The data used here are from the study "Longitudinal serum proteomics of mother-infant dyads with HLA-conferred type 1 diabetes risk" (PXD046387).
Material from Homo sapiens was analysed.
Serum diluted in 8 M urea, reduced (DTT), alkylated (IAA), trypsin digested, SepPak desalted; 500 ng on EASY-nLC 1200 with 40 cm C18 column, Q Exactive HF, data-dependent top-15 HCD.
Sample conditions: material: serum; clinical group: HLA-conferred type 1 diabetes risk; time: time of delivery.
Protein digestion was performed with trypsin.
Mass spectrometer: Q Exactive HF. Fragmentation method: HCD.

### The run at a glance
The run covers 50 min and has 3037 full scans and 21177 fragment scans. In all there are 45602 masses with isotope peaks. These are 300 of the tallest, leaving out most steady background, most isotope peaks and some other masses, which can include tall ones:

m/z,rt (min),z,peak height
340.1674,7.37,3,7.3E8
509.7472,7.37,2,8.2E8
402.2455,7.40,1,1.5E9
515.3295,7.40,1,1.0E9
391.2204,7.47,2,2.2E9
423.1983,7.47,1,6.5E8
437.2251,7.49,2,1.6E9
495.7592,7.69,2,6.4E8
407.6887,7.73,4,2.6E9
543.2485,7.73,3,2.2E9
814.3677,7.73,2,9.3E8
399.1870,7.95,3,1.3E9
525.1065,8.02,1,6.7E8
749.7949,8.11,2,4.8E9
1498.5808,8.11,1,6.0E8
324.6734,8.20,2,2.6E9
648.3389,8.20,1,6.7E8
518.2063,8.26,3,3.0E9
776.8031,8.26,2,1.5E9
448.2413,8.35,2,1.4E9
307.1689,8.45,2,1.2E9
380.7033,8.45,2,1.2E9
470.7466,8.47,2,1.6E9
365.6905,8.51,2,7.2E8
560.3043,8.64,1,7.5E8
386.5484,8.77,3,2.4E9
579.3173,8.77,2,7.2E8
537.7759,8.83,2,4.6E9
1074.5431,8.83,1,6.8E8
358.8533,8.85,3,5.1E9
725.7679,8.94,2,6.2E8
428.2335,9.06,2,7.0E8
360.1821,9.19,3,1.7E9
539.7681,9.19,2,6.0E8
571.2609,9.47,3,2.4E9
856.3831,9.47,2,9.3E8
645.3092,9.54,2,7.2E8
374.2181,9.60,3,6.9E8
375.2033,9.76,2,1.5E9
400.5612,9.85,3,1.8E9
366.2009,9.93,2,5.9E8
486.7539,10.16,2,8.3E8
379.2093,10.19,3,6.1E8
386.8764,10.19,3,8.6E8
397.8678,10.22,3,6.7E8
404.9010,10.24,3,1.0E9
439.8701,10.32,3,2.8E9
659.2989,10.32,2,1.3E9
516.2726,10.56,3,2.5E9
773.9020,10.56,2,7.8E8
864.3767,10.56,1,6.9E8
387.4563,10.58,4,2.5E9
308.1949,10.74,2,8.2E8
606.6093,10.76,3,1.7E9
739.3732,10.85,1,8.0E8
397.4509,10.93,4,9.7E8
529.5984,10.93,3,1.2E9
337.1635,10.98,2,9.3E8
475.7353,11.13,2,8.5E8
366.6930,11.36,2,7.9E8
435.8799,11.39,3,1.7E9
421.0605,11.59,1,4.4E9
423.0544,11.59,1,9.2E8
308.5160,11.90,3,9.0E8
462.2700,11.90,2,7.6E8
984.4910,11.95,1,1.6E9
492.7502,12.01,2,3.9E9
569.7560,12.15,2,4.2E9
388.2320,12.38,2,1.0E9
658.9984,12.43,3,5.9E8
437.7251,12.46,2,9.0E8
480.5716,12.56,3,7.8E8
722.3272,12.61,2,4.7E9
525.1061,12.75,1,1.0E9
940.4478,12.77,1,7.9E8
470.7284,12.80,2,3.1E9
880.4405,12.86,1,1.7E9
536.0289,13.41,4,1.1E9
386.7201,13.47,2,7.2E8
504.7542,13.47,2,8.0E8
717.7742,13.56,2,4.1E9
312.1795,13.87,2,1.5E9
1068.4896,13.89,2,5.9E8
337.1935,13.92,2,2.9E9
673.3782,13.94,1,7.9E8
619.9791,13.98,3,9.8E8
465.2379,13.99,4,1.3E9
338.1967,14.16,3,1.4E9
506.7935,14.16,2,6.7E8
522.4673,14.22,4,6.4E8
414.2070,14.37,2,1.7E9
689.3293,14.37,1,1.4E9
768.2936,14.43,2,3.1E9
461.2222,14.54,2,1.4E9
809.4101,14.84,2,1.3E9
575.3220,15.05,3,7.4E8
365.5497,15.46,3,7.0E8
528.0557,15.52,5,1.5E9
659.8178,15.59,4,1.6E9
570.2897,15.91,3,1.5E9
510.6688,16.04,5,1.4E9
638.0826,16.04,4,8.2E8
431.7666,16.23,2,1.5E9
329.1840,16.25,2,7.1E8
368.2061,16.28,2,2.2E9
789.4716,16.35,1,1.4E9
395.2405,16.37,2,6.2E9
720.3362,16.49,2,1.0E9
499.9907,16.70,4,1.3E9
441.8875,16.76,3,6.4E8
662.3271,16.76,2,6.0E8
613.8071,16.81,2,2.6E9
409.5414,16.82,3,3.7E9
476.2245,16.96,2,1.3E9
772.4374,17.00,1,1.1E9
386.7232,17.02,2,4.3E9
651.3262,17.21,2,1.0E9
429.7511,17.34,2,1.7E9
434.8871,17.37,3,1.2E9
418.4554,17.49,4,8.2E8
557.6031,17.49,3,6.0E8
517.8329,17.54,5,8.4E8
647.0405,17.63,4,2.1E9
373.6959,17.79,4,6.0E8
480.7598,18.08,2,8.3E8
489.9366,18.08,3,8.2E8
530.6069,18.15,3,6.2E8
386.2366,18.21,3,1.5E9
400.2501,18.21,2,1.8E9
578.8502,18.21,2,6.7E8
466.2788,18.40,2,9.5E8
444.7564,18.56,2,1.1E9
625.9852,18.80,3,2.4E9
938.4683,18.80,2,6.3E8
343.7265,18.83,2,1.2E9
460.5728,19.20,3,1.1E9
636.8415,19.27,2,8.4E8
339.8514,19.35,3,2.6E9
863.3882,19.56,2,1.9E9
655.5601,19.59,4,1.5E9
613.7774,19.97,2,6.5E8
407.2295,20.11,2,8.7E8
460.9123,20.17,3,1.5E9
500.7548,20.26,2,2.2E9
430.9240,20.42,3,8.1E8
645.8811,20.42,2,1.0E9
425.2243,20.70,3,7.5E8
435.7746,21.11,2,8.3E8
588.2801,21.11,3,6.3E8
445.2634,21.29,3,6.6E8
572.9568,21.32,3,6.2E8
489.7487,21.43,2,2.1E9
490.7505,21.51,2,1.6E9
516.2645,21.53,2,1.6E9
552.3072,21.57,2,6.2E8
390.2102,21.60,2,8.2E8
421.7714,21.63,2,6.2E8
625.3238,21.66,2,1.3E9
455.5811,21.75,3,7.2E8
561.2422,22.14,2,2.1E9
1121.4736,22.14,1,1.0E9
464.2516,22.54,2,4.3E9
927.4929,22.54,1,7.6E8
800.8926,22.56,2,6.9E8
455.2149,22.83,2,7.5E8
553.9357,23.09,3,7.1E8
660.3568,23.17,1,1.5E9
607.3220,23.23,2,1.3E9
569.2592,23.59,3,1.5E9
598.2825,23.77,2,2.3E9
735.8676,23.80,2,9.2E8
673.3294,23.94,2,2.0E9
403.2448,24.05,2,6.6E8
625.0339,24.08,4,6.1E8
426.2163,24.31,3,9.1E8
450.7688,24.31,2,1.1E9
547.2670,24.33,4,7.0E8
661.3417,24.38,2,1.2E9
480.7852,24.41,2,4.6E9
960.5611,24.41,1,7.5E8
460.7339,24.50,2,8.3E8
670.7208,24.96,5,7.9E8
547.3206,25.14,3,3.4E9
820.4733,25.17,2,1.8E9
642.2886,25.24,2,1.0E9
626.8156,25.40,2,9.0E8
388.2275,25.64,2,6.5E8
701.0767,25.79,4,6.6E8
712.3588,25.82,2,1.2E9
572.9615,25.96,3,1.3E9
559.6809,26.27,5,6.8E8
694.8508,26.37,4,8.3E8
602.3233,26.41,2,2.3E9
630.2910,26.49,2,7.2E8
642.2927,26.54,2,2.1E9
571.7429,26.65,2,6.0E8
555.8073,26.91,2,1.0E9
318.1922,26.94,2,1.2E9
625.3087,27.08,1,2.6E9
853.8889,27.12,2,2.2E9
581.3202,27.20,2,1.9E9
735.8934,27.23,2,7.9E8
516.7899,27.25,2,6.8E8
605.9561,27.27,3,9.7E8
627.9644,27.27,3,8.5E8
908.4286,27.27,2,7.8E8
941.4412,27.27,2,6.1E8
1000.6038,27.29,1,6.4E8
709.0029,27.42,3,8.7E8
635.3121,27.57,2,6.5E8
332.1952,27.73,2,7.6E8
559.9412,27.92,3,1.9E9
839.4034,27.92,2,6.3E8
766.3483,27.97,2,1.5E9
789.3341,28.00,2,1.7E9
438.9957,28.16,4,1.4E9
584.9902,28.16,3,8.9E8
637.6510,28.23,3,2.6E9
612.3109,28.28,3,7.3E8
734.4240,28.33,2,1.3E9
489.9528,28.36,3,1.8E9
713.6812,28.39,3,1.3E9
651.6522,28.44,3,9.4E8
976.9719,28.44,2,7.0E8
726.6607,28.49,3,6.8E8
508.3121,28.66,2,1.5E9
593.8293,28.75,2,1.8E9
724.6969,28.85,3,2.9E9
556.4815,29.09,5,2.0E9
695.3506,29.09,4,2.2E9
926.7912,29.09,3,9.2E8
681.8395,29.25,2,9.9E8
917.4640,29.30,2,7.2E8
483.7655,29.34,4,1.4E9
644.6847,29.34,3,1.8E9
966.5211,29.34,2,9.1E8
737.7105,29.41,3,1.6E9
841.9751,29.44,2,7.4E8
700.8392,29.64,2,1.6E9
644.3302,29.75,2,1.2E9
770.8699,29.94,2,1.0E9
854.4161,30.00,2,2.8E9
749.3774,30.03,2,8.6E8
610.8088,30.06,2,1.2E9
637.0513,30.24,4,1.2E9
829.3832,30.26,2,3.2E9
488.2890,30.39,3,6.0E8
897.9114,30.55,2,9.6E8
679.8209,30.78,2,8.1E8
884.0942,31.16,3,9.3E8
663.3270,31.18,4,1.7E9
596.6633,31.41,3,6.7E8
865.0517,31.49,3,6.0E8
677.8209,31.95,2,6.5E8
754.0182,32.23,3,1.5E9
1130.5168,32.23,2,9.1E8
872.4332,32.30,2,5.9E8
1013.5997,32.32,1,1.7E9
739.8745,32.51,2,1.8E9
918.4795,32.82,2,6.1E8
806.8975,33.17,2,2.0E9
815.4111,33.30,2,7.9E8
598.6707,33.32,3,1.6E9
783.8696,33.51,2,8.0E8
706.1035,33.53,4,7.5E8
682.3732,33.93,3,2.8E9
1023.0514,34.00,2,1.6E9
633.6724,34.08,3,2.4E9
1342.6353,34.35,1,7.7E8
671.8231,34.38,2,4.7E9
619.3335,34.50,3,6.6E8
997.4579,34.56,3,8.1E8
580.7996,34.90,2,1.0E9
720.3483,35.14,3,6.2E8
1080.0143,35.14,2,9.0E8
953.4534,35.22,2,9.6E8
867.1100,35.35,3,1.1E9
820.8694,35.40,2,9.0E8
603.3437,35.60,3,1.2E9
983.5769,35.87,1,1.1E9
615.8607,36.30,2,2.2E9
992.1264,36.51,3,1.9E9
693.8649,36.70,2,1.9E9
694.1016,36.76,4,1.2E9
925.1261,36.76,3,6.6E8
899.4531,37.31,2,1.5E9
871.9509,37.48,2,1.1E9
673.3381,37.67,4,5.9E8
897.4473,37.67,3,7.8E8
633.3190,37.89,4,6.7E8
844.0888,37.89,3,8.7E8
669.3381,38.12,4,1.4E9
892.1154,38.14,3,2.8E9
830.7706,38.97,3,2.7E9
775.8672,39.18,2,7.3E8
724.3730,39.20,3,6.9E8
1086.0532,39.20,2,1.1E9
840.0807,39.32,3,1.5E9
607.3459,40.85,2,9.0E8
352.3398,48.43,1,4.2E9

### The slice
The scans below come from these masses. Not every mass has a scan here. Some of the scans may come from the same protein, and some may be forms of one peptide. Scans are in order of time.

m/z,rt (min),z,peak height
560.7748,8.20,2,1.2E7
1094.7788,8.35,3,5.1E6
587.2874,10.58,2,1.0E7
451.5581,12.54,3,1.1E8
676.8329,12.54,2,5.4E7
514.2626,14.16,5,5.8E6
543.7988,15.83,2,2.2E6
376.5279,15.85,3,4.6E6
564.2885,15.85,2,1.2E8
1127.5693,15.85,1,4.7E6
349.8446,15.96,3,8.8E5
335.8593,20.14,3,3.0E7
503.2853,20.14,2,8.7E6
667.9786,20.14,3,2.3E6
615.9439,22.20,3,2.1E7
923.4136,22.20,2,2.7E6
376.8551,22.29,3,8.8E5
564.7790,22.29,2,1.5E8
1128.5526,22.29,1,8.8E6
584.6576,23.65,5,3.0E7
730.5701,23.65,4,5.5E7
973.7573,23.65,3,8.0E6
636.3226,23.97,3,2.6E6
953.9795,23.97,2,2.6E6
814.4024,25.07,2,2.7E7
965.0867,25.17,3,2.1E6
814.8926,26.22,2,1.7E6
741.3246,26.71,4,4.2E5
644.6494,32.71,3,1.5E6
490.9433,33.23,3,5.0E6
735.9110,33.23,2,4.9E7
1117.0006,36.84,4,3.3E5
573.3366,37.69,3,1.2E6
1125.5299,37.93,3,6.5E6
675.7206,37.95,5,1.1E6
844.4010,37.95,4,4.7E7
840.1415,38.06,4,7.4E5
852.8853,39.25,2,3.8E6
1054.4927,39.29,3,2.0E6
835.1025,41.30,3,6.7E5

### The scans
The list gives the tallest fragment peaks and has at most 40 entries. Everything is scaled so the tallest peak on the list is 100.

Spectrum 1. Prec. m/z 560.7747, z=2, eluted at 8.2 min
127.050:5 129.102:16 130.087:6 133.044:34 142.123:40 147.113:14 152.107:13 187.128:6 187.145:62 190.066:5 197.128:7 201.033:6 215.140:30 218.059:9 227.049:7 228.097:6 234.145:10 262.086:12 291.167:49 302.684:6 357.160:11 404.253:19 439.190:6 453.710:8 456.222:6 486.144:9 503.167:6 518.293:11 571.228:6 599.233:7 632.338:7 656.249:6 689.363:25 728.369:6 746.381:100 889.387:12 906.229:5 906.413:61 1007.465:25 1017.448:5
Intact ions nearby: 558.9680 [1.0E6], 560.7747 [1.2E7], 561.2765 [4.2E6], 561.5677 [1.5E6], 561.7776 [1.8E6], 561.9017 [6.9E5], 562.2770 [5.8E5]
Fragment assignments: 147.113: y1 | 234.145: y2 | 291.167: y3 | 404.253: y4 | 518.293: y5 | 632.338: y6 | 689.363: y7 | 746.381: y8 | 906.413: y9 | 453.710: y9++ | 1007.465: y10 | 215.140: b2 | 129.102: y1-H2O | 130.087: y1-NH3 | 728.369: y8-H2O | 889.387: y9-NH3 | 197.128: b2-H2O | 357.160: b3-H2O | 187.145: a2 | 190.066: internal-C(+57.02)G-CO | 218.059: internal-C(+57.02)G | 262.086: internal-TC(+57.02) | 133.044: imm(C(cam))
Proposed sequence: ITC(+57.02)GGNNIGSK (0.99)
Protein: Immunoglobulin lambda variable 3-9 (IGLV3-9, A0A075B6K5) (or a close relative)

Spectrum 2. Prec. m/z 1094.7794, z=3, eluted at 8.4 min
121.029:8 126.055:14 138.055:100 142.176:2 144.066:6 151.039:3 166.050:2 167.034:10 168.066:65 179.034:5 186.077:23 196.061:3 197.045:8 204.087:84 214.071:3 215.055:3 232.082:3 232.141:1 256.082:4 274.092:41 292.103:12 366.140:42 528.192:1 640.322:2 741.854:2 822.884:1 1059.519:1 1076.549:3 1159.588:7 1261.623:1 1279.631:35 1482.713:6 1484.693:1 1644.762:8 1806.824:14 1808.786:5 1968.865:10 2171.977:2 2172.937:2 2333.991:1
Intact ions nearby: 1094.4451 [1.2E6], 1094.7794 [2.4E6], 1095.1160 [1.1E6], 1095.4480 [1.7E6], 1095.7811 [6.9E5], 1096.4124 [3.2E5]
Fragment assignments: none
Proposed sequence: unassigned

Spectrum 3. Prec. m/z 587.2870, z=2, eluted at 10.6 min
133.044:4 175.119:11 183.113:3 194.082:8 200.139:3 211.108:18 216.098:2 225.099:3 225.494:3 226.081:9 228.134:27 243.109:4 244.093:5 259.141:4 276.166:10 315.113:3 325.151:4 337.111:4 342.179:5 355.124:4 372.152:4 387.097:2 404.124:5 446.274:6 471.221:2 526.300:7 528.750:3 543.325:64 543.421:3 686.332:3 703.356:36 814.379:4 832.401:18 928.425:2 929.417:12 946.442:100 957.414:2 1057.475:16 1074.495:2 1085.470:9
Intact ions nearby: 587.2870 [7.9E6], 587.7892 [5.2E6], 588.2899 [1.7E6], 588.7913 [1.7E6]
Fragment assignments: 175.119: y1 | 276.166: y2 | 446.274: y4 | 543.325: y5 | 703.356: y6 | 832.401: y7 | 946.442: y8 | 1074.495: y9 | 228.134: b2 | 342.179: b3 | 471.221: b4 | 259.141: y2-NH3 | 526.300: y5-NH3 | 686.332: y6-NH3 | 928.425: y8-H2O | 929.417: y8-NH3 | 1057.475: y9-NH3 | 528.750: y9-H2O++ | 211.108: b2-NH3 | 325.151: b3-NH3 | 200.139: a2 | 216.098: internal-NE-CO | 226.081: internal-NE-H2O | 243.109: internal-QN | 244.093: internal-NE | 315.113: internal-C(+57.02)PG | 372.152: internal-QNE | 404.124: internal-NEC(+57.02) | 133.044: imm(C(cam))
Proposed sequence: VQNEC(+57.02)PGITR (0.99)
Protein: Carboxypeptidase N catalytic chain (CPN1, P15169)

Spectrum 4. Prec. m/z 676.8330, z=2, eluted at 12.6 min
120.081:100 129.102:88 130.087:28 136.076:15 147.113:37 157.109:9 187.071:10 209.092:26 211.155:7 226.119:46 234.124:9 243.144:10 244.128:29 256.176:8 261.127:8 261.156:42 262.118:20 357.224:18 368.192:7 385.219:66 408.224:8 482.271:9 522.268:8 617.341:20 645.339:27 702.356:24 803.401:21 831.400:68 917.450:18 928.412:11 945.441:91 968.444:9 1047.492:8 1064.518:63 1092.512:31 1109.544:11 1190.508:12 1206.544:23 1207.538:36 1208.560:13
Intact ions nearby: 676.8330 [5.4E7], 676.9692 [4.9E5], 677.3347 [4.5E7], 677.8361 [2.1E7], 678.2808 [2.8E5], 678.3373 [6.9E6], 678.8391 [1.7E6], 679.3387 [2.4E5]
Fragment assignments: 147.113: y1 | 261.156: y2 | 408.224: y3 | 522.268: y4 | 968.444: y8 | 256.176: b2 | 385.219: b3 | 482.271: b4 | 645.339: b5 | 702.356: b6 | 831.400: b7 | 945.441: b8 | 1092.512: b9 | 1206.544: b10 | 129.102: y1-H2O | 130.087: y1-NH3 | 243.144: y2-H2O | 244.128: y2-NH3 | 368.192: b3-NH3 | 928.412: b8-NH3 | 357.224: a3 | 617.341: a5 | 803.401: a7 | 917.450: a8 | 1064.518: a9 | 187.071: internal-GE | 234.124: internal-NF-CO | 262.118: internal-NF | 120.081: imm(F) | 136.076: imm(Y)
Proposed sequence: RVEPYGENFNK (0.99)
Protein: Apolipoprotein A-IV (APOA4, P06727)

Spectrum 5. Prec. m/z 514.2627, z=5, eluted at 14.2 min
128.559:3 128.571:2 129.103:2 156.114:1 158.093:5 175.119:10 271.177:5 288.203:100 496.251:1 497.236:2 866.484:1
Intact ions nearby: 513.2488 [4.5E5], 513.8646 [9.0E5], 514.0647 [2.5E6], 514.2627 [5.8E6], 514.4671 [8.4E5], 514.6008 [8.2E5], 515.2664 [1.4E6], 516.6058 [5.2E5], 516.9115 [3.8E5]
Fragment assignments: none
Proposed sequence: none found

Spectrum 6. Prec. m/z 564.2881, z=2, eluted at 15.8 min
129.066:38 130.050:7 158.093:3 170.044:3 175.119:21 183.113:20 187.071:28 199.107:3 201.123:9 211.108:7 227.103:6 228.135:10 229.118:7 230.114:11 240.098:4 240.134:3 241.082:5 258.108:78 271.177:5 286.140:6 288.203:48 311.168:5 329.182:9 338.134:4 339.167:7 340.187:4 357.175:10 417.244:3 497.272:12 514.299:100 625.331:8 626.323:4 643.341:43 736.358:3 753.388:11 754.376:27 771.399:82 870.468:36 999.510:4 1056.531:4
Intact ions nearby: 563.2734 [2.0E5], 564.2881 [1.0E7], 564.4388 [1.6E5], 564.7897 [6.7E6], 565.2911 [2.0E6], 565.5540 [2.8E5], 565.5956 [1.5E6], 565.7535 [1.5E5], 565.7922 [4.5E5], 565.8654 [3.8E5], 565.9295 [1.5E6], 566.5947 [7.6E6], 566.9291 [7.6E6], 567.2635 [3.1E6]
Fragment assignments: 175.119: y1 | 288.203: y2 | 417.244: y3 | 514.299: y4 | 643.341: y5 | 771.399: y6 | 870.468: y7 | 999.510: y8 | 1056.531: y9 | 129.066: b2 | 258.108: b3 | 357.175: b4 | 158.093: y1-NH3 | 271.177: y2-NH3 | 497.272: y4-NH3 | 625.331: y5-H2O | 753.388: y6-H2O | 754.376: y6-NH3 | 240.098: b3-H2O | 339.167: b4-H2O | 230.114: a3 | 329.182: a4 | 187.071: internal-GE | 199.107: internal-EP-CO | 201.123: internal-EV-CO | 211.108: internal-EV-H2O | 227.103: internal-EP | 228.135: internal-VQ | 229.118: internal-EV | 286.140: internal-GEV | 340.187: internal-PEL
Proposed sequence: AGEVQEPELR (0.99)
Protein: Zinc-alpha-2-glycoprotein (AZGP1, P25311)

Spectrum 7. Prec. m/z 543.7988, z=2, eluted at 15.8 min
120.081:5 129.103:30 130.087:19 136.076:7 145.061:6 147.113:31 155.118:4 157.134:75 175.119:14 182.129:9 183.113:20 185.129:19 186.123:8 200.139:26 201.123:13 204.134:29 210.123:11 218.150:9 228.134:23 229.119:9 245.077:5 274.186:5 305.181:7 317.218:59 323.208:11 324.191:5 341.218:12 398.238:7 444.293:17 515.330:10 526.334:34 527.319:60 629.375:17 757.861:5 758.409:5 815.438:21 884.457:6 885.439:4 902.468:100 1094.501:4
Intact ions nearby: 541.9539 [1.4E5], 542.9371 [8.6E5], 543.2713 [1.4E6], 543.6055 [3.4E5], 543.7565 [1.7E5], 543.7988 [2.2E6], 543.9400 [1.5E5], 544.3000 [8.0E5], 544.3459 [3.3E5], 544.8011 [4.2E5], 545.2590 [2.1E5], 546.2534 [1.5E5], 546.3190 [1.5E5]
Fragment assignments: 175.119: y1 | 274.186: y2 | 444.293: y4 | 515.330: y5 | 629.375: y6 | 758.409: y7 | 815.438: y8 | 902.468: y9 | 185.129: b2 | 884.457: y9-H2O | 885.439: y9-NH3 | 157.134: a2 | 341.218: internal-AGLV
Proposed sequence: AISGENAGLVR (0.99)
Protein: Inter-alpha-trypsin inhibitor heavy chain H1 (ITIH1, P19827)

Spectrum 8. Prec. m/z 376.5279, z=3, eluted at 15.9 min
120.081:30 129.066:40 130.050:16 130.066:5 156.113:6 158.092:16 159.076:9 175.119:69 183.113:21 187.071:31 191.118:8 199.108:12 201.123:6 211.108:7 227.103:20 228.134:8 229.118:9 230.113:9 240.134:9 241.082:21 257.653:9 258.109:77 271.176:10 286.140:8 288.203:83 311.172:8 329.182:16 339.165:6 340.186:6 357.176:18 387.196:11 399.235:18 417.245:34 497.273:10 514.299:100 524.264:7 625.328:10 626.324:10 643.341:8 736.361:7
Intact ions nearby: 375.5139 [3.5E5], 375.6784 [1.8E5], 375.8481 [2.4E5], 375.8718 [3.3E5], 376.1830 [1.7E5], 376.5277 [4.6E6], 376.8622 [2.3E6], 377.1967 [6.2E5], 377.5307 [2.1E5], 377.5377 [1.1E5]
Same neutral mass as scan 6, in a different charge state and at about the same time. The peaks in common include that scan's b2, b3, b4, y1, y2, y3, y4 and y5.
Fragment assignments: 175.119: y1 | 288.203: y2 | 417.245: y3 | 514.299: y4 | 257.653: y4++ | 643.341: y5 | 129.066: b2 | 258.109: b3 | 357.176: b4 | 158.092: y1-NH3 | 271.176: y2-NH3 | 399.235: y3-H2O | 497.273: y4-NH3 | 625.328: y5-H2O | 339.165: b4-H2O | 230.113: a3 | 329.182: a4 | 159.076: internal-GE-CO | 187.071: internal-GE | 199.108: internal-EP-CO | 201.123: internal-EV-CO | 211.108: internal-EV-H2O | 227.103: internal-EP | 228.134: internal-VQ | 229.118: internal-EV | 286.140: internal-GEV | 340.186: internal-PEL
Proposed sequence: AGEVQEPELR (0.99)
Protein: Zinc-alpha-2-glycoprotein (AZGP1, P25311)

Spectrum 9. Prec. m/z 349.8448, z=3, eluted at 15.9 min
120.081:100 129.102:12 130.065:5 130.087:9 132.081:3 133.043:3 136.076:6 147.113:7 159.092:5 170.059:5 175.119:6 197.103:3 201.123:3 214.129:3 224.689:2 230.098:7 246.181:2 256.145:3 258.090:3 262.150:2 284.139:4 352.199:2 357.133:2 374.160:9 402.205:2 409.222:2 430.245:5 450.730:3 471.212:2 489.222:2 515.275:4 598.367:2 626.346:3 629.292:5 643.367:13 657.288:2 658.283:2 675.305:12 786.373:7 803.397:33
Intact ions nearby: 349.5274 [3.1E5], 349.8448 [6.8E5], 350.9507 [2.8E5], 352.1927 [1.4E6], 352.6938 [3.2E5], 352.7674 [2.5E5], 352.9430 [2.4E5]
Fragment assignments: 147.113: y1 | 430.245: y3 | 643.367: y5 | 803.397: y6 | 402.205: y6++ | 450.730: y7++ | 129.102: y1-H2O | 130.087: y1-NH3 | 626.346: y5-NH3 | 786.373: y6-NH3 | 214.129: internal-GR | 230.098: internal-PC(+57.02)-CO | 256.145: internal-PW-CO | 258.090: internal-PC(+57.02) | 284.139: internal-PW | 374.160: internal-C(+57.02)GR | 471.212: internal-PC(+57.02)GR | 120.081: imm(F) | 133.043: imm(C(cam)) | 159.092: imm(W)
Proposed sequence: FPC(+57.02)GRPWK (0.99)
Protein: Vitamin K-dependent protein C (PROC, P04070)

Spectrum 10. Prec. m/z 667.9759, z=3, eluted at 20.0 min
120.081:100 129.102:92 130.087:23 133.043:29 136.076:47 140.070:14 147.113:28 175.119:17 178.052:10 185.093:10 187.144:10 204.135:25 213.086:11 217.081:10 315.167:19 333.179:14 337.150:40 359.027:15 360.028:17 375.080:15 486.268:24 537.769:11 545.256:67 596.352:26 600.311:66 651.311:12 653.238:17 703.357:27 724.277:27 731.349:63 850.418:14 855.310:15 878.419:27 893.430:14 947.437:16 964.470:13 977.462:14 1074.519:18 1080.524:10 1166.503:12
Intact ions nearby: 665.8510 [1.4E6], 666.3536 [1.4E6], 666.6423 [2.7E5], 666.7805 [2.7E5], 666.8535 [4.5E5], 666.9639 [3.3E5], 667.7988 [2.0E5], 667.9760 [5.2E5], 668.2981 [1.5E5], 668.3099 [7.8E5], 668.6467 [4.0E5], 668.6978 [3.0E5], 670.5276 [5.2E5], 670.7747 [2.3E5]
Fragment assignments: 147.113: y1 | 204.135: y2 | 333.179: y3 | 545.256: y5 | 893.430: y8 | 964.470: y9 | 486.268: b4 | 600.311: b5 | 731.349: b6 | 878.419: b7 | 1166.503: b10 | 129.102: y1-H2O | 130.087: y1-NH3 | 315.167: y3-H2O | 947.437: y9-NH3 | 703.357: a6 | 850.418: a7 | 185.093: internal-PD-CO | 213.086: internal-PD | 217.081: internal-TD | 120.081: imm(F) | 133.043: imm(C(cam)) | 136.076: imm(Y)
Proposed sequence: RITDNMFC(+57.02)AGYKPDEGK (0.99)
Protein: Prothrombin (F2, P00734)

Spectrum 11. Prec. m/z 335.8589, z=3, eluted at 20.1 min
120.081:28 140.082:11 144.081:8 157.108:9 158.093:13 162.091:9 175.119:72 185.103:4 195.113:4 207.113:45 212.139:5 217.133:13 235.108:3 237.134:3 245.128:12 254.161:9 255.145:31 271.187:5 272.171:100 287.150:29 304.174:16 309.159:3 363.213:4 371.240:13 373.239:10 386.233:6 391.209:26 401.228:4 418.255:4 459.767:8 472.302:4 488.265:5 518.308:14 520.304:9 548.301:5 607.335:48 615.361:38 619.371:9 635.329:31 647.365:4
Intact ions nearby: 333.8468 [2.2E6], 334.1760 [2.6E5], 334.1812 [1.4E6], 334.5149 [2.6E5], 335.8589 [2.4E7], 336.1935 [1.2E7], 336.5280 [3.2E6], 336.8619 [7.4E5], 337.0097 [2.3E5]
Fragment assignments: 175.119: y1 | 272.171: y2 | 371.240: y3 | 518.308: y4 | 615.361: y5 | 386.233: y6++ | 459.767: y7++ | 235.108: b2 | 391.209: b3 | 488.265: b4 | 635.329: b5 | 157.108: y1-H2O | 158.093: y1-NH3 | 254.161: y2-H2O | 255.145: y2-NH3 | 309.159: b5-H2O++ | 207.113: a2 | 363.213: a3 | 607.335: a5 | 217.133: internal-PF-CO | 245.128: internal-PF | 304.174: internal-FR | 401.228: internal-FRP | 548.301: internal-FRPF | 120.081: imm(F)
Proposed sequence: SFRPFVPR (0.99)
Protein: Lipopolysaccharide-binding protein (LBP, P18428)

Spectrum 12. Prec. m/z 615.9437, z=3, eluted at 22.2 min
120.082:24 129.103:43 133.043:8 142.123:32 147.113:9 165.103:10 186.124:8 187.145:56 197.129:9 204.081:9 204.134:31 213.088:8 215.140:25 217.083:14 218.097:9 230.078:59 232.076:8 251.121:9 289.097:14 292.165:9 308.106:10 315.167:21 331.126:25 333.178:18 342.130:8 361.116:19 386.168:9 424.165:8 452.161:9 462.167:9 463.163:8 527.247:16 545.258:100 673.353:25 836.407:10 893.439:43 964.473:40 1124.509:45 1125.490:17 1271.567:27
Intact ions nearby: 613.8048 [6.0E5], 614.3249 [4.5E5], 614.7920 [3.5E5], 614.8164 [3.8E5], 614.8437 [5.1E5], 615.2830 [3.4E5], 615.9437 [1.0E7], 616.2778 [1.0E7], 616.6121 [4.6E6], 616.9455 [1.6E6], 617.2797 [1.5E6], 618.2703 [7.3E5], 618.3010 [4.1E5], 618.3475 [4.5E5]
Relative to scan 10, the neutral mass is about 156.10 Da lighter. The peaks in common include scan 10's y1, y2, y3, y5, y8 and y9.
Fragment assignments: 147.113: y1 | 204.134: y2 | 333.178: y3 | 545.258: y5 | 673.353: y6 | 893.439: y8 | 964.473: y9 | 1124.509: y10 | 1271.567: y11 | 215.140: b2 | 129.103: y1-H2O | 186.124: y2-H2O | 315.167: y3-H2O | 527.247: y5-H2O | 197.129: b2-H2O | 187.145: a2 | 204.081: internal-C(+57.02)A-CO | 213.088: internal-PD | 217.083: internal-TD | 230.078: internal-DN | 232.076: internal-C(+57.02)A | 289.097: internal-C(+57.02)AG | 292.165: internal-YK | 308.106: internal-FC(+57.02) | 331.126: internal-TDN | 342.130: internal-PDE | 361.116: internal-DNM | 452.161: internal-C(+57.02)AGY | 462.167: internal-TDNM | 120.082: imm(F) | 133.043: imm(C(cam))
Proposed sequence: ITDNMFC(+57.02)AGYKPDEGK (0.99)
Protein: Prothrombin (F2, P00734)

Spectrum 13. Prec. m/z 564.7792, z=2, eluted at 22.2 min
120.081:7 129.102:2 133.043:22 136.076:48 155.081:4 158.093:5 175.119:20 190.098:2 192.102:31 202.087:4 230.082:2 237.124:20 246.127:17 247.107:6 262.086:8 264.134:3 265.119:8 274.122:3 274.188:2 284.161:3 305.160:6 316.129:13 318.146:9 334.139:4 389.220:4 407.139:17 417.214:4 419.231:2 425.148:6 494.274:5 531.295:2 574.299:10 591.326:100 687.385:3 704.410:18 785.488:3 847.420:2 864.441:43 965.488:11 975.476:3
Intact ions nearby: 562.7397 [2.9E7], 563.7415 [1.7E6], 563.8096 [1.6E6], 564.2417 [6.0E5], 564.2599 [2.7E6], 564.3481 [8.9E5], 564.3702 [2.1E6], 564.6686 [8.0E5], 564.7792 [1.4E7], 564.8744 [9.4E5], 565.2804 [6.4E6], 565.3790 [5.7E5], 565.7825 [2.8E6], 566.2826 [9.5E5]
Fragment assignments: 175.119: y1 | 274.188: y2 | 494.274: y4 | 591.326: y5 | 704.410: y6 | 864.441: y7 | 965.488: y8 | 265.119: b2 | 425.148: b3 | 158.093: y1-NH3 | 574.299: y5-NH3 | 687.385: y6-NH3 | 847.420: y7-NH3 | 247.107: b2-H2O | 407.139: b3-H2O | 237.124: a2 | 155.081: internal-PG | 246.127: internal-C(+57.02)L-CO | 262.086: internal-TC(+57.02) | 274.122: internal-C(+57.02)L | 318.146: internal-PGY | 417.214: internal-PGYV | 133.043: imm(C(cam)) | 136.076: imm(Y)
Proposed sequence: YTC(+57.02)LPGYVR (0.99)
Protein: C4b-binding protein alpha chain (C4BPA, P04003)

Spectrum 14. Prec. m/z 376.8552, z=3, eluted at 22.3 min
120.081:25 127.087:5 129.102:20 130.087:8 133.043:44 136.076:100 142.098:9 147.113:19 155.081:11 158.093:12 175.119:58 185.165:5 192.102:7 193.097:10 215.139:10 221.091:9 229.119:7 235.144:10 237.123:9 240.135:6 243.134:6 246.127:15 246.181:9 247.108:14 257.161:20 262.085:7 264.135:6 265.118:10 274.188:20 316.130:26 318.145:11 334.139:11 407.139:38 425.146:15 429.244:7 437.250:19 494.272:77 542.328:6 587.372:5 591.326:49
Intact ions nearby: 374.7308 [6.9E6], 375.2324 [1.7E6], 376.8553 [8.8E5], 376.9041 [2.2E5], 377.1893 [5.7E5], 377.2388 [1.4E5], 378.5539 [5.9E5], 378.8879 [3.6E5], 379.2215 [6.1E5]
Same neutral mass as scan 13, in a different charge state and at about the same time. Recurring here: that scan's b2, b3, y1, y2, y4 and y5.
Fragment assignments: 175.119: y1 | 274.188: y2 | 437.250: y3 | 494.272: y4 | 591.326: y5 | 265.118: b2 | 425.146: b3 | 158.093: y1-NH3 | 257.161: y2-NH3 | 247.108: b2-H2O | 407.139: b3-H2O | 237.123: a2 | 127.087: internal-PG-CO | 155.081: internal-PG | 193.097: internal-GY-CO | 221.091: internal-GY | 262.085: internal-TC(+57.02) | 318.145: internal-PGY | 133.043: imm(C(cam)) | 136.076: imm(Y)
Proposed sequence: YTC(+57.02)LPGYVR (0.99)
Protein: C4b-binding protein alpha chain (C4BPA, P04003)

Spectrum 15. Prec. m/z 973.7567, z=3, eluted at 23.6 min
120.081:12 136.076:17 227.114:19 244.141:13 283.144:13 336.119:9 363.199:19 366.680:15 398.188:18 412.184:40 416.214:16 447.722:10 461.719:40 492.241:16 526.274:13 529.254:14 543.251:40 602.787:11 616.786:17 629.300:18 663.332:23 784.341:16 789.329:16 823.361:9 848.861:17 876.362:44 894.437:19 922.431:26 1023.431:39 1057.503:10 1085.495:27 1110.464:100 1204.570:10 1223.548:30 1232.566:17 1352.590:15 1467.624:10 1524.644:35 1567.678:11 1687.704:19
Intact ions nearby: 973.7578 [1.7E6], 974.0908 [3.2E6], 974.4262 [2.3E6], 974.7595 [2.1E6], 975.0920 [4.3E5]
Fragment assignments: 363.199: y3 | 492.241: y4 | 629.300: y5 | 789.329: y6 | 876.362: y7 | 1023.431: y8 | 1110.464: y9 | 1223.548: y10 | 1352.590: y11 | 1467.624: y12 | 1524.644: y13 | 1687.704: y14 | 244.141: b2 | 526.274: b5 | 663.332: b6 | 823.361: b7 | 412.184: b7++ | 922.431: b8 | 461.719: b8++ | 1085.495: b9 | 543.251: b9++ | 1232.566: b10 | 616.786: b10++ | 1567.678: b13 | 784.341: b13++ | 848.861: b14++ | 227.114: b2-NH3 | 894.437: a8 | 1057.503: a9 | 1204.570: a10 | 336.119: internal-YGD | 120.081: imm(F) | 136.076: imm(Y)
Proposed sequence: SRPANHC(+57.02)VYFYGDEISFSC(+57.02)HETSR (0.99)
Protein: C4b-binding protein alpha chain (C4BPA, P04003)

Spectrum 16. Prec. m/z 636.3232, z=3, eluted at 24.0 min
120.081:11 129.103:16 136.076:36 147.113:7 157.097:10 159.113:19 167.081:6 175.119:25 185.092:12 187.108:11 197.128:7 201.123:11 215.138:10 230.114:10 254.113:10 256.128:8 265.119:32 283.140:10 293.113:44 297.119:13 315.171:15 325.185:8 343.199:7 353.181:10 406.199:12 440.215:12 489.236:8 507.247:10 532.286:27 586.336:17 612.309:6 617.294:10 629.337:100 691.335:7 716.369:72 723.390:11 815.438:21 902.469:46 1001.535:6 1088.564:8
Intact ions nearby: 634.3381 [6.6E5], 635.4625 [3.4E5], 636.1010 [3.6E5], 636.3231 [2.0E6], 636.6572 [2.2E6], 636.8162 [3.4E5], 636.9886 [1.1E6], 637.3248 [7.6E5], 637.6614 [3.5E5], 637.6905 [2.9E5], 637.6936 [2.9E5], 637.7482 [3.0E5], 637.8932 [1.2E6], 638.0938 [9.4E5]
Fragment assignments: 175.119: y1 | 532.286: y5 | 629.337: y6 | 315.171: y6++ | 716.369: y7 | 815.438: y8 | 902.469: y9 | 1001.535: y10 | 1088.564: y11 | 293.113: b2 | 406.199: b3 | 507.247: b4 | 612.309: y6-NH3 | 489.236: b4-H2O | 617.294: b5-H2O | 265.119: a2 | 157.097: internal-PS-CO | 159.113: internal-SV-CO | 167.081: internal-PS-H2O | 185.092: internal-PS | 187.108: internal-SV | 197.128: internal-LT-H2O | 215.138: internal-LT | 230.114: internal-TQ | 283.140: internal-PGQ | 325.185: internal-LTQ-H2O | 343.199: internal-LTQ | 136.076: imm(Y)
Proposed sequence: YELTQPSSVSVSPGQTAR (0.99)
Protein: Immunoglobulin lambda variable 3-27 (IGLV3-27, P01718)

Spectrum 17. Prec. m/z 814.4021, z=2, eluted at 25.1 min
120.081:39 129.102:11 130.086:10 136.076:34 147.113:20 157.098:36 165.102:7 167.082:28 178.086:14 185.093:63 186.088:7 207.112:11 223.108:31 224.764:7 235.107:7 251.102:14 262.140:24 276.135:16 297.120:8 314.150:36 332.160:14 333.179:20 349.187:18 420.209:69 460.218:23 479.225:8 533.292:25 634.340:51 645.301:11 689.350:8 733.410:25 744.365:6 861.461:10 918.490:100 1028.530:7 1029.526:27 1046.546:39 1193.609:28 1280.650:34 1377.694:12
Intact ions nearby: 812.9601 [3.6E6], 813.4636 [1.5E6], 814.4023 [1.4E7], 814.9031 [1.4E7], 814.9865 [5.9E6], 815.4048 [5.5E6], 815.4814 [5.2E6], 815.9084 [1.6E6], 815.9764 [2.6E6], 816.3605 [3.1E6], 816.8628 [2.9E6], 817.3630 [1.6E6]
Fragment assignments: 147.113: y1 | 262.140: y2 | 333.179: y3 | 420.209: y4 | 533.292: y5 | 634.340: y6 | 733.410: y7 | 861.461: y8 | 918.490: y9 | 1046.546: y10 | 1193.609: y11 | 1280.650: y12 | 1377.694: y13 | 689.350: y13++ | 251.102: b2 | 129.102: y1-H2O | 130.086: y1-NH3 | 1028.530: y10-H2O | 1029.526: y10-NH3 | 223.108: a2 | 157.098: internal-SP-CO | 167.082: internal-SP-H2O | 185.093: internal-SP | 186.088: internal-QG | 207.112: internal-SF-CO | 235.107: internal-SF | 276.135: internal-FQ | 314.150: internal-PSF-H2O | 332.160: internal-PSF | 460.218: internal-PSFQ | 645.301: internal-PSFQGQ | 120.081: imm(F) | 136.076: imm(Y)
Proposed sequence: YSPSFQGQVTISADK (0.99)
Protein: Immunoglobulin heavy variable 5-51 (IGHV5-51, A0A0C4DH38)

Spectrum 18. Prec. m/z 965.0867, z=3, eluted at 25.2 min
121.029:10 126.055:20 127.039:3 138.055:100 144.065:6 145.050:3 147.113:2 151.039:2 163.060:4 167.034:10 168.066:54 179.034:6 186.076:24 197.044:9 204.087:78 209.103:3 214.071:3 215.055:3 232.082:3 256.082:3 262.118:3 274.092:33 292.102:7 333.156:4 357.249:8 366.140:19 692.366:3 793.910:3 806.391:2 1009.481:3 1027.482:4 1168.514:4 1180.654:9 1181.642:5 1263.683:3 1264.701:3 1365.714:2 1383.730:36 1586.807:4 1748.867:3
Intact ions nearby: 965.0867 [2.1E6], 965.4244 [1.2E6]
Fragment assignments: 147.113: y1 | 357.249: y3 | 209.103: b2 | 806.391: b7-H2O | 138.055: HexNAc fragment | 144.065: HexNAc fragment | 168.066: HexNAc-2H2O | 186.076: HexNAc-H2O | 204.087: HexNAc | 274.092: NeuAc-H2O | 292.102: NeuAc | 366.140: HexHexNAc | 692.366: Y1++ | 793.910: Y2++ | 1180.654: Y0 | 1383.730: Y1 | 1586.807: Y2 | 1748.867: Y3
Proposed sequence: HAN(+1710.60)WTLTPLK as its M+2 isotope (0.90)
Protein: Serum paraoxonase/arylesterase 1 (PON1, P27169)

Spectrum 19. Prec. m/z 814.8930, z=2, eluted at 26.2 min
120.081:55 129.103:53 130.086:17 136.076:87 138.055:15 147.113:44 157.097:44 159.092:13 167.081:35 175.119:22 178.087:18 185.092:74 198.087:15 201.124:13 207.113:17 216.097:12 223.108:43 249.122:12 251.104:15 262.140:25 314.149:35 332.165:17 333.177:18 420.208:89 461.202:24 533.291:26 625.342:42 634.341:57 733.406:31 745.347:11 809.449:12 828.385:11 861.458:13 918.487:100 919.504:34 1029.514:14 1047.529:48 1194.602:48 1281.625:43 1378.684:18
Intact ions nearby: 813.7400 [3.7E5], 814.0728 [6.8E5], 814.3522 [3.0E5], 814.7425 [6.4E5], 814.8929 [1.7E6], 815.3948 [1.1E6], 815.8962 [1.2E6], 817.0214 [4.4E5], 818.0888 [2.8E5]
Against scan 17, the neutral mass is about 0.98 Da heavier. Shared peaks include that scan's y2, y3, y4, y5, y6, y7, y8 and y9. Moved by the same mass: scan 17's y10 to 1047.529, y11 to 1194.602, y12 to 1281.625, y13 to 1378.684.
Fragment assignments: 147.113: y1 | 262.140: y2 | 333.177: y3 | 420.208: y4 | 533.291: y5 | 634.341: y6 | 733.406: y7 | 861.458: y8 | 918.487: y9 | 1047.529: y10 | 1194.602: y11 | 1281.625: y12 | 1378.684: y13 | 251.104: b2 | 129.103: y1-H2O | 130.086: y1-NH3 | 1029.514: y10-H2O | 223.108: a2 | 157.097: internal-SP-CO | 167.081: internal-SP-H2O | 185.092: internal-SP | 201.124: internal-VT | 461.202: internal-PSFQ(+0.98) | 120.081: imm(F) | 136.076: imm(Y)
Proposed sequence: YSPSFQ(+0.98)GQVTISADK (0.99)
Protein: Immunoglobulin heavy variable 5-51 (IGHV5-51, A0A0C4DH38)

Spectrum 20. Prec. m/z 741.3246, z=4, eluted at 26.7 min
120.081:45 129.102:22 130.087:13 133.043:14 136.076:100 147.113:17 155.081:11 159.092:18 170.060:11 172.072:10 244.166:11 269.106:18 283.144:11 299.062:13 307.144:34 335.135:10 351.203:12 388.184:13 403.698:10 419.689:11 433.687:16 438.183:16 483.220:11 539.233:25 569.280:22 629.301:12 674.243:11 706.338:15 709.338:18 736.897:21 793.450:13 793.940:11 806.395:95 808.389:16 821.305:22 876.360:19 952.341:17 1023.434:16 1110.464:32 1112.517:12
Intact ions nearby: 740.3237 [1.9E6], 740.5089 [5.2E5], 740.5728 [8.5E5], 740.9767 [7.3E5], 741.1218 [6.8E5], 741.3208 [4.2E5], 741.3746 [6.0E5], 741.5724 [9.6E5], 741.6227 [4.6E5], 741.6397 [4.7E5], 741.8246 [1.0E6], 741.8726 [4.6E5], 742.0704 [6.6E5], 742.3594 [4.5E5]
Fragment assignments: 629.301: y5 | 876.360: y7 | 1023.434: y8 | 1110.464: y9 | 569.280: b5 | 706.338: b6 | 433.687: b7++ | 483.220: b8++ | 120.081: imm(F) | 133.043: imm(C(cam)) | 136.076: imm(Y)
Proposed sequence: (+43.01)-SRPANHC(+57.02)VYFYGDEISFSC(+57.02)HETSR (0.35); alternatively none of these (0.65)
Protein: C4b-binding protein alpha chain (C4BPA, P04003), if the peptide is right

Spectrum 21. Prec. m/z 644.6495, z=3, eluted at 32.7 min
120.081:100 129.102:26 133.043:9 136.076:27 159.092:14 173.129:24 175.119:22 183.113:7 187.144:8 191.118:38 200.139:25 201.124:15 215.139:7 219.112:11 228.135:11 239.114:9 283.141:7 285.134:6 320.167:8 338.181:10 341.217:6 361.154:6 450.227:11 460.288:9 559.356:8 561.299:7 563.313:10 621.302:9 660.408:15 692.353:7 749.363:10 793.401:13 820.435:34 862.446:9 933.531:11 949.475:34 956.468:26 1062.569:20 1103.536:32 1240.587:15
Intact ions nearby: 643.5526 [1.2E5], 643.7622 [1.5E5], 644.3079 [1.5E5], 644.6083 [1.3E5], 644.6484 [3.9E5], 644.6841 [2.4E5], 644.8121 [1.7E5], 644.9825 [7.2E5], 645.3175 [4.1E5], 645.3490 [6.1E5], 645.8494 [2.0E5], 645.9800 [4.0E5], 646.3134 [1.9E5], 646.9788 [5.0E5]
Fragment assignments: 175.119: y1 | 450.227: y4 | 563.313: y5 | 793.401: y7 | 956.468: y8 | 1103.536: y9 | 219.112: b2 | 1240.587: b10 | 191.118: a2 | 173.129: internal-TV-CO | 183.113: internal-TV-H2O | 201.124: internal-TV | 285.134: internal-HF | 361.154: internal-TVC(+57.02) | 120.081: imm(F) | 133.043: imm(C(cam)) | 136.076: imm(Y)
Proposed sequence: AFTVC(+57.02)LHFYTELSSTR (0.99)
Protein: C-reactive protein (CRP, P02741)

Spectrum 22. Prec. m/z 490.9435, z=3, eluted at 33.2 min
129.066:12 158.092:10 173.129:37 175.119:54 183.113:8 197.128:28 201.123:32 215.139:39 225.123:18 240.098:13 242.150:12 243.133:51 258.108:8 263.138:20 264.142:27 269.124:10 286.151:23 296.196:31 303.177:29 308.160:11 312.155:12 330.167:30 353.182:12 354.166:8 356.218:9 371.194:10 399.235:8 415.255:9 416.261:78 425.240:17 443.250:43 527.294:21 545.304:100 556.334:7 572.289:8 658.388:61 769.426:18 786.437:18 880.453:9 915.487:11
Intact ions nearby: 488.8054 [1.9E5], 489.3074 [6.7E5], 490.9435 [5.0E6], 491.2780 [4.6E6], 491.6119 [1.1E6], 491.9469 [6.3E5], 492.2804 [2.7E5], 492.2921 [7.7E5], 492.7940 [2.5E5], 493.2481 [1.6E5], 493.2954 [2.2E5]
Fragment assignments: 175.119: y1 | 303.177: y2 | 416.261: y3 | 545.304: y4 | 658.388: y5 | 915.487: y7 | 201.123: b2 | 443.250: b4 | 556.334: b5 | 158.092: y1-NH3 | 286.151: y2-NH3 | 399.235: y3-NH3 | 527.294: y4-H2O | 769.426: y6-NH3 | 183.113: b2-H2O | 296.196: b3-H2O | 425.240: b4-H2O | 173.129: a2 | 415.255: a4 | 215.139: internal-LE-CO | 225.123: internal-LE-H2O | 240.098: internal-EQ-H2O | 242.150: internal-QL | 243.133: internal-LE | 258.108: internal-EQ | 312.155: internal-SLE-H2O | 330.167: internal-SLE | 353.182: internal-IEQ-H2O | 356.218: internal-LEI | 371.194: internal-IEQ
Proposed sequence: LSLEIEQLELQR (0.99)
Protein: C4b-binding protein alpha chain (C4BPA, P04003)

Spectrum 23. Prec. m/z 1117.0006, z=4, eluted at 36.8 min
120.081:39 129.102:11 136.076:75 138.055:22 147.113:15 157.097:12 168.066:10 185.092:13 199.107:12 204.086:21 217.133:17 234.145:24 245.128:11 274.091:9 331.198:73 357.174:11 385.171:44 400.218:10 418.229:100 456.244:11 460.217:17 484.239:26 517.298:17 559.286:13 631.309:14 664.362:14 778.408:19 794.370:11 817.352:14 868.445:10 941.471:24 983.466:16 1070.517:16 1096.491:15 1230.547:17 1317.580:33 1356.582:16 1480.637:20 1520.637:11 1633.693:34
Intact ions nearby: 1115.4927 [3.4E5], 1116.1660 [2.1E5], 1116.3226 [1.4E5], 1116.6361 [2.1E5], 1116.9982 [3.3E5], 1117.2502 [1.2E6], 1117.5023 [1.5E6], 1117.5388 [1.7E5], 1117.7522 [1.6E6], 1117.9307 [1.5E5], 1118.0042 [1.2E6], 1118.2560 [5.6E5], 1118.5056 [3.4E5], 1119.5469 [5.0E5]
Fragment assignments: 147.113: y1 | 234.145: y2 | 331.198: y3 | 418.229: y4 | 517.298: y5 | 664.362: y6 | 778.408: y7 | 941.471: y8 | 1070.517: y9 | 1230.547: y10 | 1317.580: y11 | 1480.637: y12 | 868.445: b7 | 983.466: b8 | 1356.582: b11 | 1633.693: b13 | 817.352: b13++ | 1096.491: b18++ | 129.102: y1-H2O | 157.097: y3-H2O++ | 400.218: y4-H2O | 185.092: internal-SP | 199.107: internal-PT | 217.133: internal-PF-CO | 245.128: internal-PF | 385.171: internal-PTGE | 460.217: internal-PFSQ | 484.239: internal-PTGEV | 559.286: internal-PFSQV | 631.309: internal-PTGEVF | 120.081: imm(F) | 136.076: imm(Y)
Proposed sequence: IHHGFLYDEEDYNPFSQVPTGEVFYYSC(+57.02)EYNFVSPSK (0.90)
Protein: Complement factor H-related protein 5 (CFHR5, Q9BXR6)

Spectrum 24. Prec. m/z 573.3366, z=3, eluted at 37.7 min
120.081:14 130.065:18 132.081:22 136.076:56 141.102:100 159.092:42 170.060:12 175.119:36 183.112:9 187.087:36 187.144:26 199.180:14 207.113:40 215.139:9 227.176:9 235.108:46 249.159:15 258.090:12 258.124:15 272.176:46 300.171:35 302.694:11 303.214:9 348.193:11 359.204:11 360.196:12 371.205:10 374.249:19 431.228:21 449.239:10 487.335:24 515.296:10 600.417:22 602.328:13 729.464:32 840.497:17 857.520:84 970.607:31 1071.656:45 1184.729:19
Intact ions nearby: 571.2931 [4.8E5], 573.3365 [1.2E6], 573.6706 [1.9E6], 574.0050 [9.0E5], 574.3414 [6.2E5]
Fragment assignments: 175.119: y1 | 303.214: y2 | 374.249: y3 | 487.335: y4 | 600.417: y5 | 729.464: y6 | 857.520: y7 | 970.607: y8 | 1071.656: y9 | 1184.729: y10 | 300.171: b2 | 371.205: b3 | 840.497: y7-NH3 | 272.176: a2 | 187.144: internal-LT-CO | 199.180: internal-LL-CO | 207.113: internal-AY-CO | 215.139: internal-LT | 227.176: internal-LL | 235.108: internal-AY | 258.124: internal-WA | 348.193: internal-AYL | 449.239: internal-AYLT | 136.076: imm(Y) | 159.092: imm(W)
Proposed sequence: LWAYLTIQELLAKR (0.98)
Protein: Inter-alpha-trypsin inhibitor heavy chain H1 (ITIH1, P19827)

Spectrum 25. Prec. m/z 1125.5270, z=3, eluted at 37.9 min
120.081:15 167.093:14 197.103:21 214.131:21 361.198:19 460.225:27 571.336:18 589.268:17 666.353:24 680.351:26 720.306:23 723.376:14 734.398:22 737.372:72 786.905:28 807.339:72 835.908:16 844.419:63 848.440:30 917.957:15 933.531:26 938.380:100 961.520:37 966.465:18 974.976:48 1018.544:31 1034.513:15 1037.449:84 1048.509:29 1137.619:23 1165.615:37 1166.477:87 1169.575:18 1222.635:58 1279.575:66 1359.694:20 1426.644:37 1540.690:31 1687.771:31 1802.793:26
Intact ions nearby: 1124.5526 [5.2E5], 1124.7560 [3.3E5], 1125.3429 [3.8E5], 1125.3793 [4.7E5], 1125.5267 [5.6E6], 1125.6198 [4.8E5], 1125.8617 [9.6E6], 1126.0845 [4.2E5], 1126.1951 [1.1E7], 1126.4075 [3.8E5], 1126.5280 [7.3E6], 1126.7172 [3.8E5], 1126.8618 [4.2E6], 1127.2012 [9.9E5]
Fragment assignments: 460.225: y4 | 589.268: y5 | 720.306: y6 | 807.339: y7 | 938.380: y8 | 1037.449: y9 | 1279.575: y11 | 1426.644: y12 | 1540.690: y13 | 1802.793: y15 | 214.131: b2 | 361.198: b3 | 571.336: b5 | 734.398: b6 | 848.440: b7 | 961.520: b8 | 1018.544: b9 | 1165.615: b10 | 1222.635: b11 | 1359.694: b12 | 680.351: b12++ | 737.372: b13++ | 786.905: b14++ | 844.419: b15++ | 917.957: b16++ | 974.976: b17++ | 1048.509: b18++ | 1169.575: b20++ | 197.103: b2-NH3 | 835.908: b15-NH3++ | 966.465: b17-NH3++ | 933.531: a8 | 1137.619: a10 | 120.081: imm(F)
Proposed sequence: GRFPLYNLGFGHNVDFNFLEVMSMENNGR (0.90)
Protein: Inter-alpha-trypsin inhibitor heavy chain H1 (ITIH1, P19827)

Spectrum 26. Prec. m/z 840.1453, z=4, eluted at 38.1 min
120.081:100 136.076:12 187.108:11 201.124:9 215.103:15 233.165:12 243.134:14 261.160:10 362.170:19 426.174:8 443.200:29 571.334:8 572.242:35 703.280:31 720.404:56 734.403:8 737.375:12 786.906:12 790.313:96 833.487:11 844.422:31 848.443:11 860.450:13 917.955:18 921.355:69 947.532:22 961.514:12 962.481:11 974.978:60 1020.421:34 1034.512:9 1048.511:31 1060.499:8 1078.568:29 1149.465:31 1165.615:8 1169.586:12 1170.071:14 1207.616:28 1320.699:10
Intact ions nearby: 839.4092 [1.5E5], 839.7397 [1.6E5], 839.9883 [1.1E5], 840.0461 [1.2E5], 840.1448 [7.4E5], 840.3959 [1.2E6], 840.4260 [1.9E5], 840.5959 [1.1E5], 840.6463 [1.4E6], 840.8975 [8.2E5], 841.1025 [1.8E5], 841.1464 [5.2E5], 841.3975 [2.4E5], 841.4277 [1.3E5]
Fragment assignments: 443.200: y4 | 572.242: y5 | 703.280: y6 | 790.313: y7 | 921.355: y8 | 1020.421: y9 | 1149.465: y10 | 571.334: b5 | 734.403: b6 | 848.443: b7 | 1165.615: b10 | 737.375: b13++ | 786.906: b14++ | 844.422: b15++ | 917.955: b16++ | 974.978: b17++ | 1048.511: b18++ | 1169.586: b20++ | 426.174: y4-NH3 | 187.108: internal-VD-CO | 215.103: internal-VD | 233.165: internal-FL-CO | 243.134: internal-LE | 261.160: internal-FL | 362.170: internal-VDF | 120.081: imm(F) | 136.076: imm(Y)
Proposed sequence: GRFPLYNLGFGHNVDFNFLEVMSMENN(-17.03)GR (0.35); alternatively GRFPLYNLGFGHNVDFNFLEVMSMEN(-17.03)NGR (0.35); alternatively none of these (0.30)
The site of the modification is ambiguous.
Protein: Inter-alpha-trypsin inhibitor heavy chain H1 (ITIH1, P19827), if the peptide is right

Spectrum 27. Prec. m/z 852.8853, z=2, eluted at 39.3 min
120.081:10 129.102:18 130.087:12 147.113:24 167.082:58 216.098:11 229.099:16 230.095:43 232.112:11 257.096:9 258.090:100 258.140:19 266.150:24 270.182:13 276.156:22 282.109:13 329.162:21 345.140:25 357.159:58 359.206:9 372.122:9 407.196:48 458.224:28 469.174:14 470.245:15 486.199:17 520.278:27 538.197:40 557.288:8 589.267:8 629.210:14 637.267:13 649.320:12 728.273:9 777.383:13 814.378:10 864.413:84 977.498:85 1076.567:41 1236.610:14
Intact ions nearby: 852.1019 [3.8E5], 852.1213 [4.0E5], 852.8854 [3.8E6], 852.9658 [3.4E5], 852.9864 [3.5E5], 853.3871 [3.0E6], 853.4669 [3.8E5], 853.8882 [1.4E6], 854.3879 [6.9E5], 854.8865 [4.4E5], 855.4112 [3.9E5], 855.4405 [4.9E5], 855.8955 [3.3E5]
Fragment assignments: 147.113: y1 | 276.156: y2 | 407.196: y3 | 520.278: y4 | 649.320: y5 | 777.383: y6 | 864.413: y7 | 977.498: y8 | 1076.567: y9 | 257.096: b2 | 372.122: b3 | 469.174: b4 | 629.210: b5 | 728.273: b6 | 129.102: y1-H2O | 130.087: y1-NH3 | 229.099: a2 | 216.098: internal-SQ | 230.095: internal-PC(+57.02)-CO | 258.090: internal-PC(+57.02) | 345.140: internal-SQE | 357.159: internal-PC(+57.02)V | 458.224: internal-ISQE | 470.245: internal-PC(+57.02)VI | 486.199: internal-LDPC(+57.02)
Proposed sequence: C(+39.99)LDPC(+57.02)VISQEIMEK (0.75); alternatively none of these (0.25)
Protein: Complement factor H-related protein 2 (CFHR2, P36980), if the peptide is right

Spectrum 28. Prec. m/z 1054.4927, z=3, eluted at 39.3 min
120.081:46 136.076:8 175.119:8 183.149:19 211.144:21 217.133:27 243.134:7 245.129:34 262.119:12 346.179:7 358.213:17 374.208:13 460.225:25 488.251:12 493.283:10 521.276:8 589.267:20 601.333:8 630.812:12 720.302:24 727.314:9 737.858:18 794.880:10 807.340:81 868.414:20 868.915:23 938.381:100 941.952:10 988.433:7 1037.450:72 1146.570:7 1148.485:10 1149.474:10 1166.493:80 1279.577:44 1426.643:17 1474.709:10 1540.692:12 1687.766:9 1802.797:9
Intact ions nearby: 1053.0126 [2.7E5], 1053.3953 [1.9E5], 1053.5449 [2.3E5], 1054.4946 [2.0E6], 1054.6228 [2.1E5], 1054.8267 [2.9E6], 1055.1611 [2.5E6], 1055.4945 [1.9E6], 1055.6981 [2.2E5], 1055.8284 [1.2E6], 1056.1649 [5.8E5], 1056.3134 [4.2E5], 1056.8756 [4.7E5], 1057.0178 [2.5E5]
Against scan 25, the neutral mass is about 213.10 Da lighter. The peaks in common include scan 25's y6, y7, y8, y9, y11, y12, y13 and y15. Shifted by that mass, divided by the ion's charge: scan 25's b12 to 1146.570 (b10 here), b13++ to 630.812 (b11++ here), b15++ to 737.858 (b13++ here), b17++ to 868.414 (b15++ here), b18++ to 941.952 (b16++ here).
Fragment assignments: 175.119: y1 | 346.179: y3 | 460.225: y4 | 589.267: y5 | 720.302: y6 | 807.340: y7 | 938.381: y8 | 1037.450: y9 | 1166.493: y10 | 1279.577: y11 | 1426.643: y12 | 1540.692: y13 | 1687.766: y14 | 1802.797: y15 | 245.129: b2 | 358.213: b3 | 521.276: b4 | 1146.570: b10 | 630.812: b11++ | 1474.709: b13 | 737.858: b13++ | 868.414: b15++ | 941.952: b16++ | 1148.485: y10-H2O | 1149.474: y10-NH3 | 217.133: a2 | 493.283: a4 | 183.149: internal-PL-CO | 211.144: internal-PL | 243.134: internal-LE | 262.119: internal-FN | 374.208: internal-PLY | 488.251: internal-PLYN | 601.333: internal-PLYNL | 120.081: imm(F) | 136.076: imm(Y) | 868.915: b15++ 13C
Proposed sequence: FPLYNLGFGHNVDFNFLEVMSMENNGR (0.99)
Protein: Inter-alpha-trypsin inhibitor heavy chain H1 (ITIH1, P19827)

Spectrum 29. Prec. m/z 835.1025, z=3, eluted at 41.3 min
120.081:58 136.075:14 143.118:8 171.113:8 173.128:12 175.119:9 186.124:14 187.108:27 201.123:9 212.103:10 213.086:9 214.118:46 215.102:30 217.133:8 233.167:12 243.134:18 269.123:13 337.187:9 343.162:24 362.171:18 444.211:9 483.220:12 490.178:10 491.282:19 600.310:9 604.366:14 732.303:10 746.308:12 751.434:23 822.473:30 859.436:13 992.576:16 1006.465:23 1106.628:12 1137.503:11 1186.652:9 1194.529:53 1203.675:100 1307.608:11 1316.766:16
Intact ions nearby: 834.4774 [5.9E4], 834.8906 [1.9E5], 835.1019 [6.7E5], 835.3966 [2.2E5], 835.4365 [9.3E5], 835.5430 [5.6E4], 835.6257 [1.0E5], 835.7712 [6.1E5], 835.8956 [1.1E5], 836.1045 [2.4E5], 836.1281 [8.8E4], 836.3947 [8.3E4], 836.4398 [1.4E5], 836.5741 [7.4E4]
Fragment assignments: 491.282: y5 | 604.366: y6 | 751.434: y7 | 822.473: y8 | 992.576: y10 | 1106.628: y11 | 1203.675: y12 | 1316.766: y13 | 214.118: b2 | 343.162: b3 | 444.211: b4 | 1186.652: y12-NH3 | 483.220: b5-H2O | 186.124: a2 | 143.118: internal-GL-CO | 171.113: internal-GL | 173.128: internal-IS-CO | 201.123: internal-IS | 212.103: internal-PN | 243.134: internal-IE | 269.123: internal-PNG | 120.081: imm(F)
Proposed sequence: (+43.01)-GIETGSEDLEILPNGLAFISSGLK (0.40); alternatively none of these (0.60)
Protein: Serum paraoxonase/arylesterase 1 (PON1, P27169), if the peptide is right

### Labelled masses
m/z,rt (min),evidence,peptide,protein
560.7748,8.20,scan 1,ITC(+57.02)GGNNIGSK,IGLV3-9 (or a close relative)
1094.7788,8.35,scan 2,unknown,-
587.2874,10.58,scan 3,VQNEC(+57.02)PGITR,CPN1
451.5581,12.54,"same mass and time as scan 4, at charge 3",RVEPYGENFNK,APOA4
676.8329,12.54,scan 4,RVEPYGENFNK,APOA4
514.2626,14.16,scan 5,unknown,-
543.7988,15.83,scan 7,AISGENAGLVR,ITIH1
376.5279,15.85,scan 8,AGEVQEPELR,AZGP1
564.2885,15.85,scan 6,AGEVQEPELR,AZGP1
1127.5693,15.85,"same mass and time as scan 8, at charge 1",AGEVQEPELR,AZGP1
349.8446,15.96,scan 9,FPC(+57.02)GRPWK,PROC
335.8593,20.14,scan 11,SFRPFVPR,LBP
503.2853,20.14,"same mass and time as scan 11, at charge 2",SFRPFVPR,LBP
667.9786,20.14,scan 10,RITDNMFC(+57.02)AGYKPDEGK,F2
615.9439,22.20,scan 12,ITDNMFC(+57.02)AGYKPDEGK,F2
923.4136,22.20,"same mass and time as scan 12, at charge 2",ITDNMFC(+57.02)AGYKPDEGK,F2
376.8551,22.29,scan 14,YTC(+57.02)LPGYVR,C4BPA
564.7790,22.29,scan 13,YTC(+57.02)LPGYVR,C4BPA
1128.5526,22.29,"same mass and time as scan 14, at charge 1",YTC(+57.02)LPGYVR,C4BPA
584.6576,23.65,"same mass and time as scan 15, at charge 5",SRPANHC(+57.02)VYFYGDEISFSC(+57.02)HETSR,C4BPA
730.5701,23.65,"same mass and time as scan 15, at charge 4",SRPANHC(+57.02)VYFYGDEISFSC(+57.02)HETSR,C4BPA
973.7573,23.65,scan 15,SRPANHC(+57.02)VYFYGDEISFSC(+57.02)HETSR,C4BPA
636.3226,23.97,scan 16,YELTQPSSVSVSPGQTAR,IGLV3-27
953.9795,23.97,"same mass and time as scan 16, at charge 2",YELTQPSSVSVSPGQTAR,IGLV3-27
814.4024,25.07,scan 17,YSPSFQGQVTISADK,IGHV5-51
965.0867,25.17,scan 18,HAN(+1710.60)WTLTPLK as its M+2 isotope,PON1
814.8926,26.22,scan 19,YSPSFQ(+0.98)GQVTISADK,IGHV5-51
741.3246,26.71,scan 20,(+43.01)-SRPANHC(+57.02)VYFYGDEISFSC(+57.02)HETSR (only a guess),"C4BPA, if the peptide is right"
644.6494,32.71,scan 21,AFTVC(+57.02)LHFYTELSSTR,CRP
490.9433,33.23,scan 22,LSLEIEQLELQR,C4BPA
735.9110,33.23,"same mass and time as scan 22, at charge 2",LSLEIEQLELQR,C4BPA
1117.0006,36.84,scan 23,IHHGFLYDEEDYNPFSQVPTGEVFYYSC(+57.02)EYNFVSPSK,CFHR5
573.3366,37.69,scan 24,LWAYLTIQELLAKR,ITIH1
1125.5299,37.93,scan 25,GRFPLYNLGFGHNVDFNFLEVMSMENNGR,ITIH1
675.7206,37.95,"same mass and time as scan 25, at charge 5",GRFPLYNLGFGHNVDFNFLEVMSMENNGR,ITIH1
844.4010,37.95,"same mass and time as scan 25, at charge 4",GRFPLYNLGFGHNVDFNFLEVMSMENNGR,ITIH1
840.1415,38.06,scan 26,GRFPLYNLGFGHNVDFNFLEVMSMENN(-17.03)GR (only a guess),"ITIH1, if the peptide is right"
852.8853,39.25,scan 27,C(+39.99)LDPC(+57.02)VISQEIMEK (uncertain),"CFHR2, if the peptide is right"
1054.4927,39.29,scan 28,FPLYNLGFGHNVDFNFLEVMSMENNGR,ITIH1
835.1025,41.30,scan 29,(+43.01)-GIETGSEDLEILPNGLAFISSGLK (only a guess),"PON1, if the peptide is right"

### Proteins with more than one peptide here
- Scans 7, 24, 25 and 28: 4 peptides of Inter-alpha-trypsin inhibitor heavy chain H1 (ITIH1, P19827). These scans cover residues 127-137, 426-454 and 565-578 of its 911 residues. Scan 26 may belong here too.
- Scans 10 and 12: 2 peptides of Prothrombin (F2, P00734). These scans cover residues 543-559 of its 622 residues.
- Scans 13, 14, 15 and 22: 3 peptides of C4b-binding protein alpha chain (C4BPA, P04003). These scans cover residues 79-87, 381-404 and 574-585 of its 597 residues. Scan 20 may belong here too.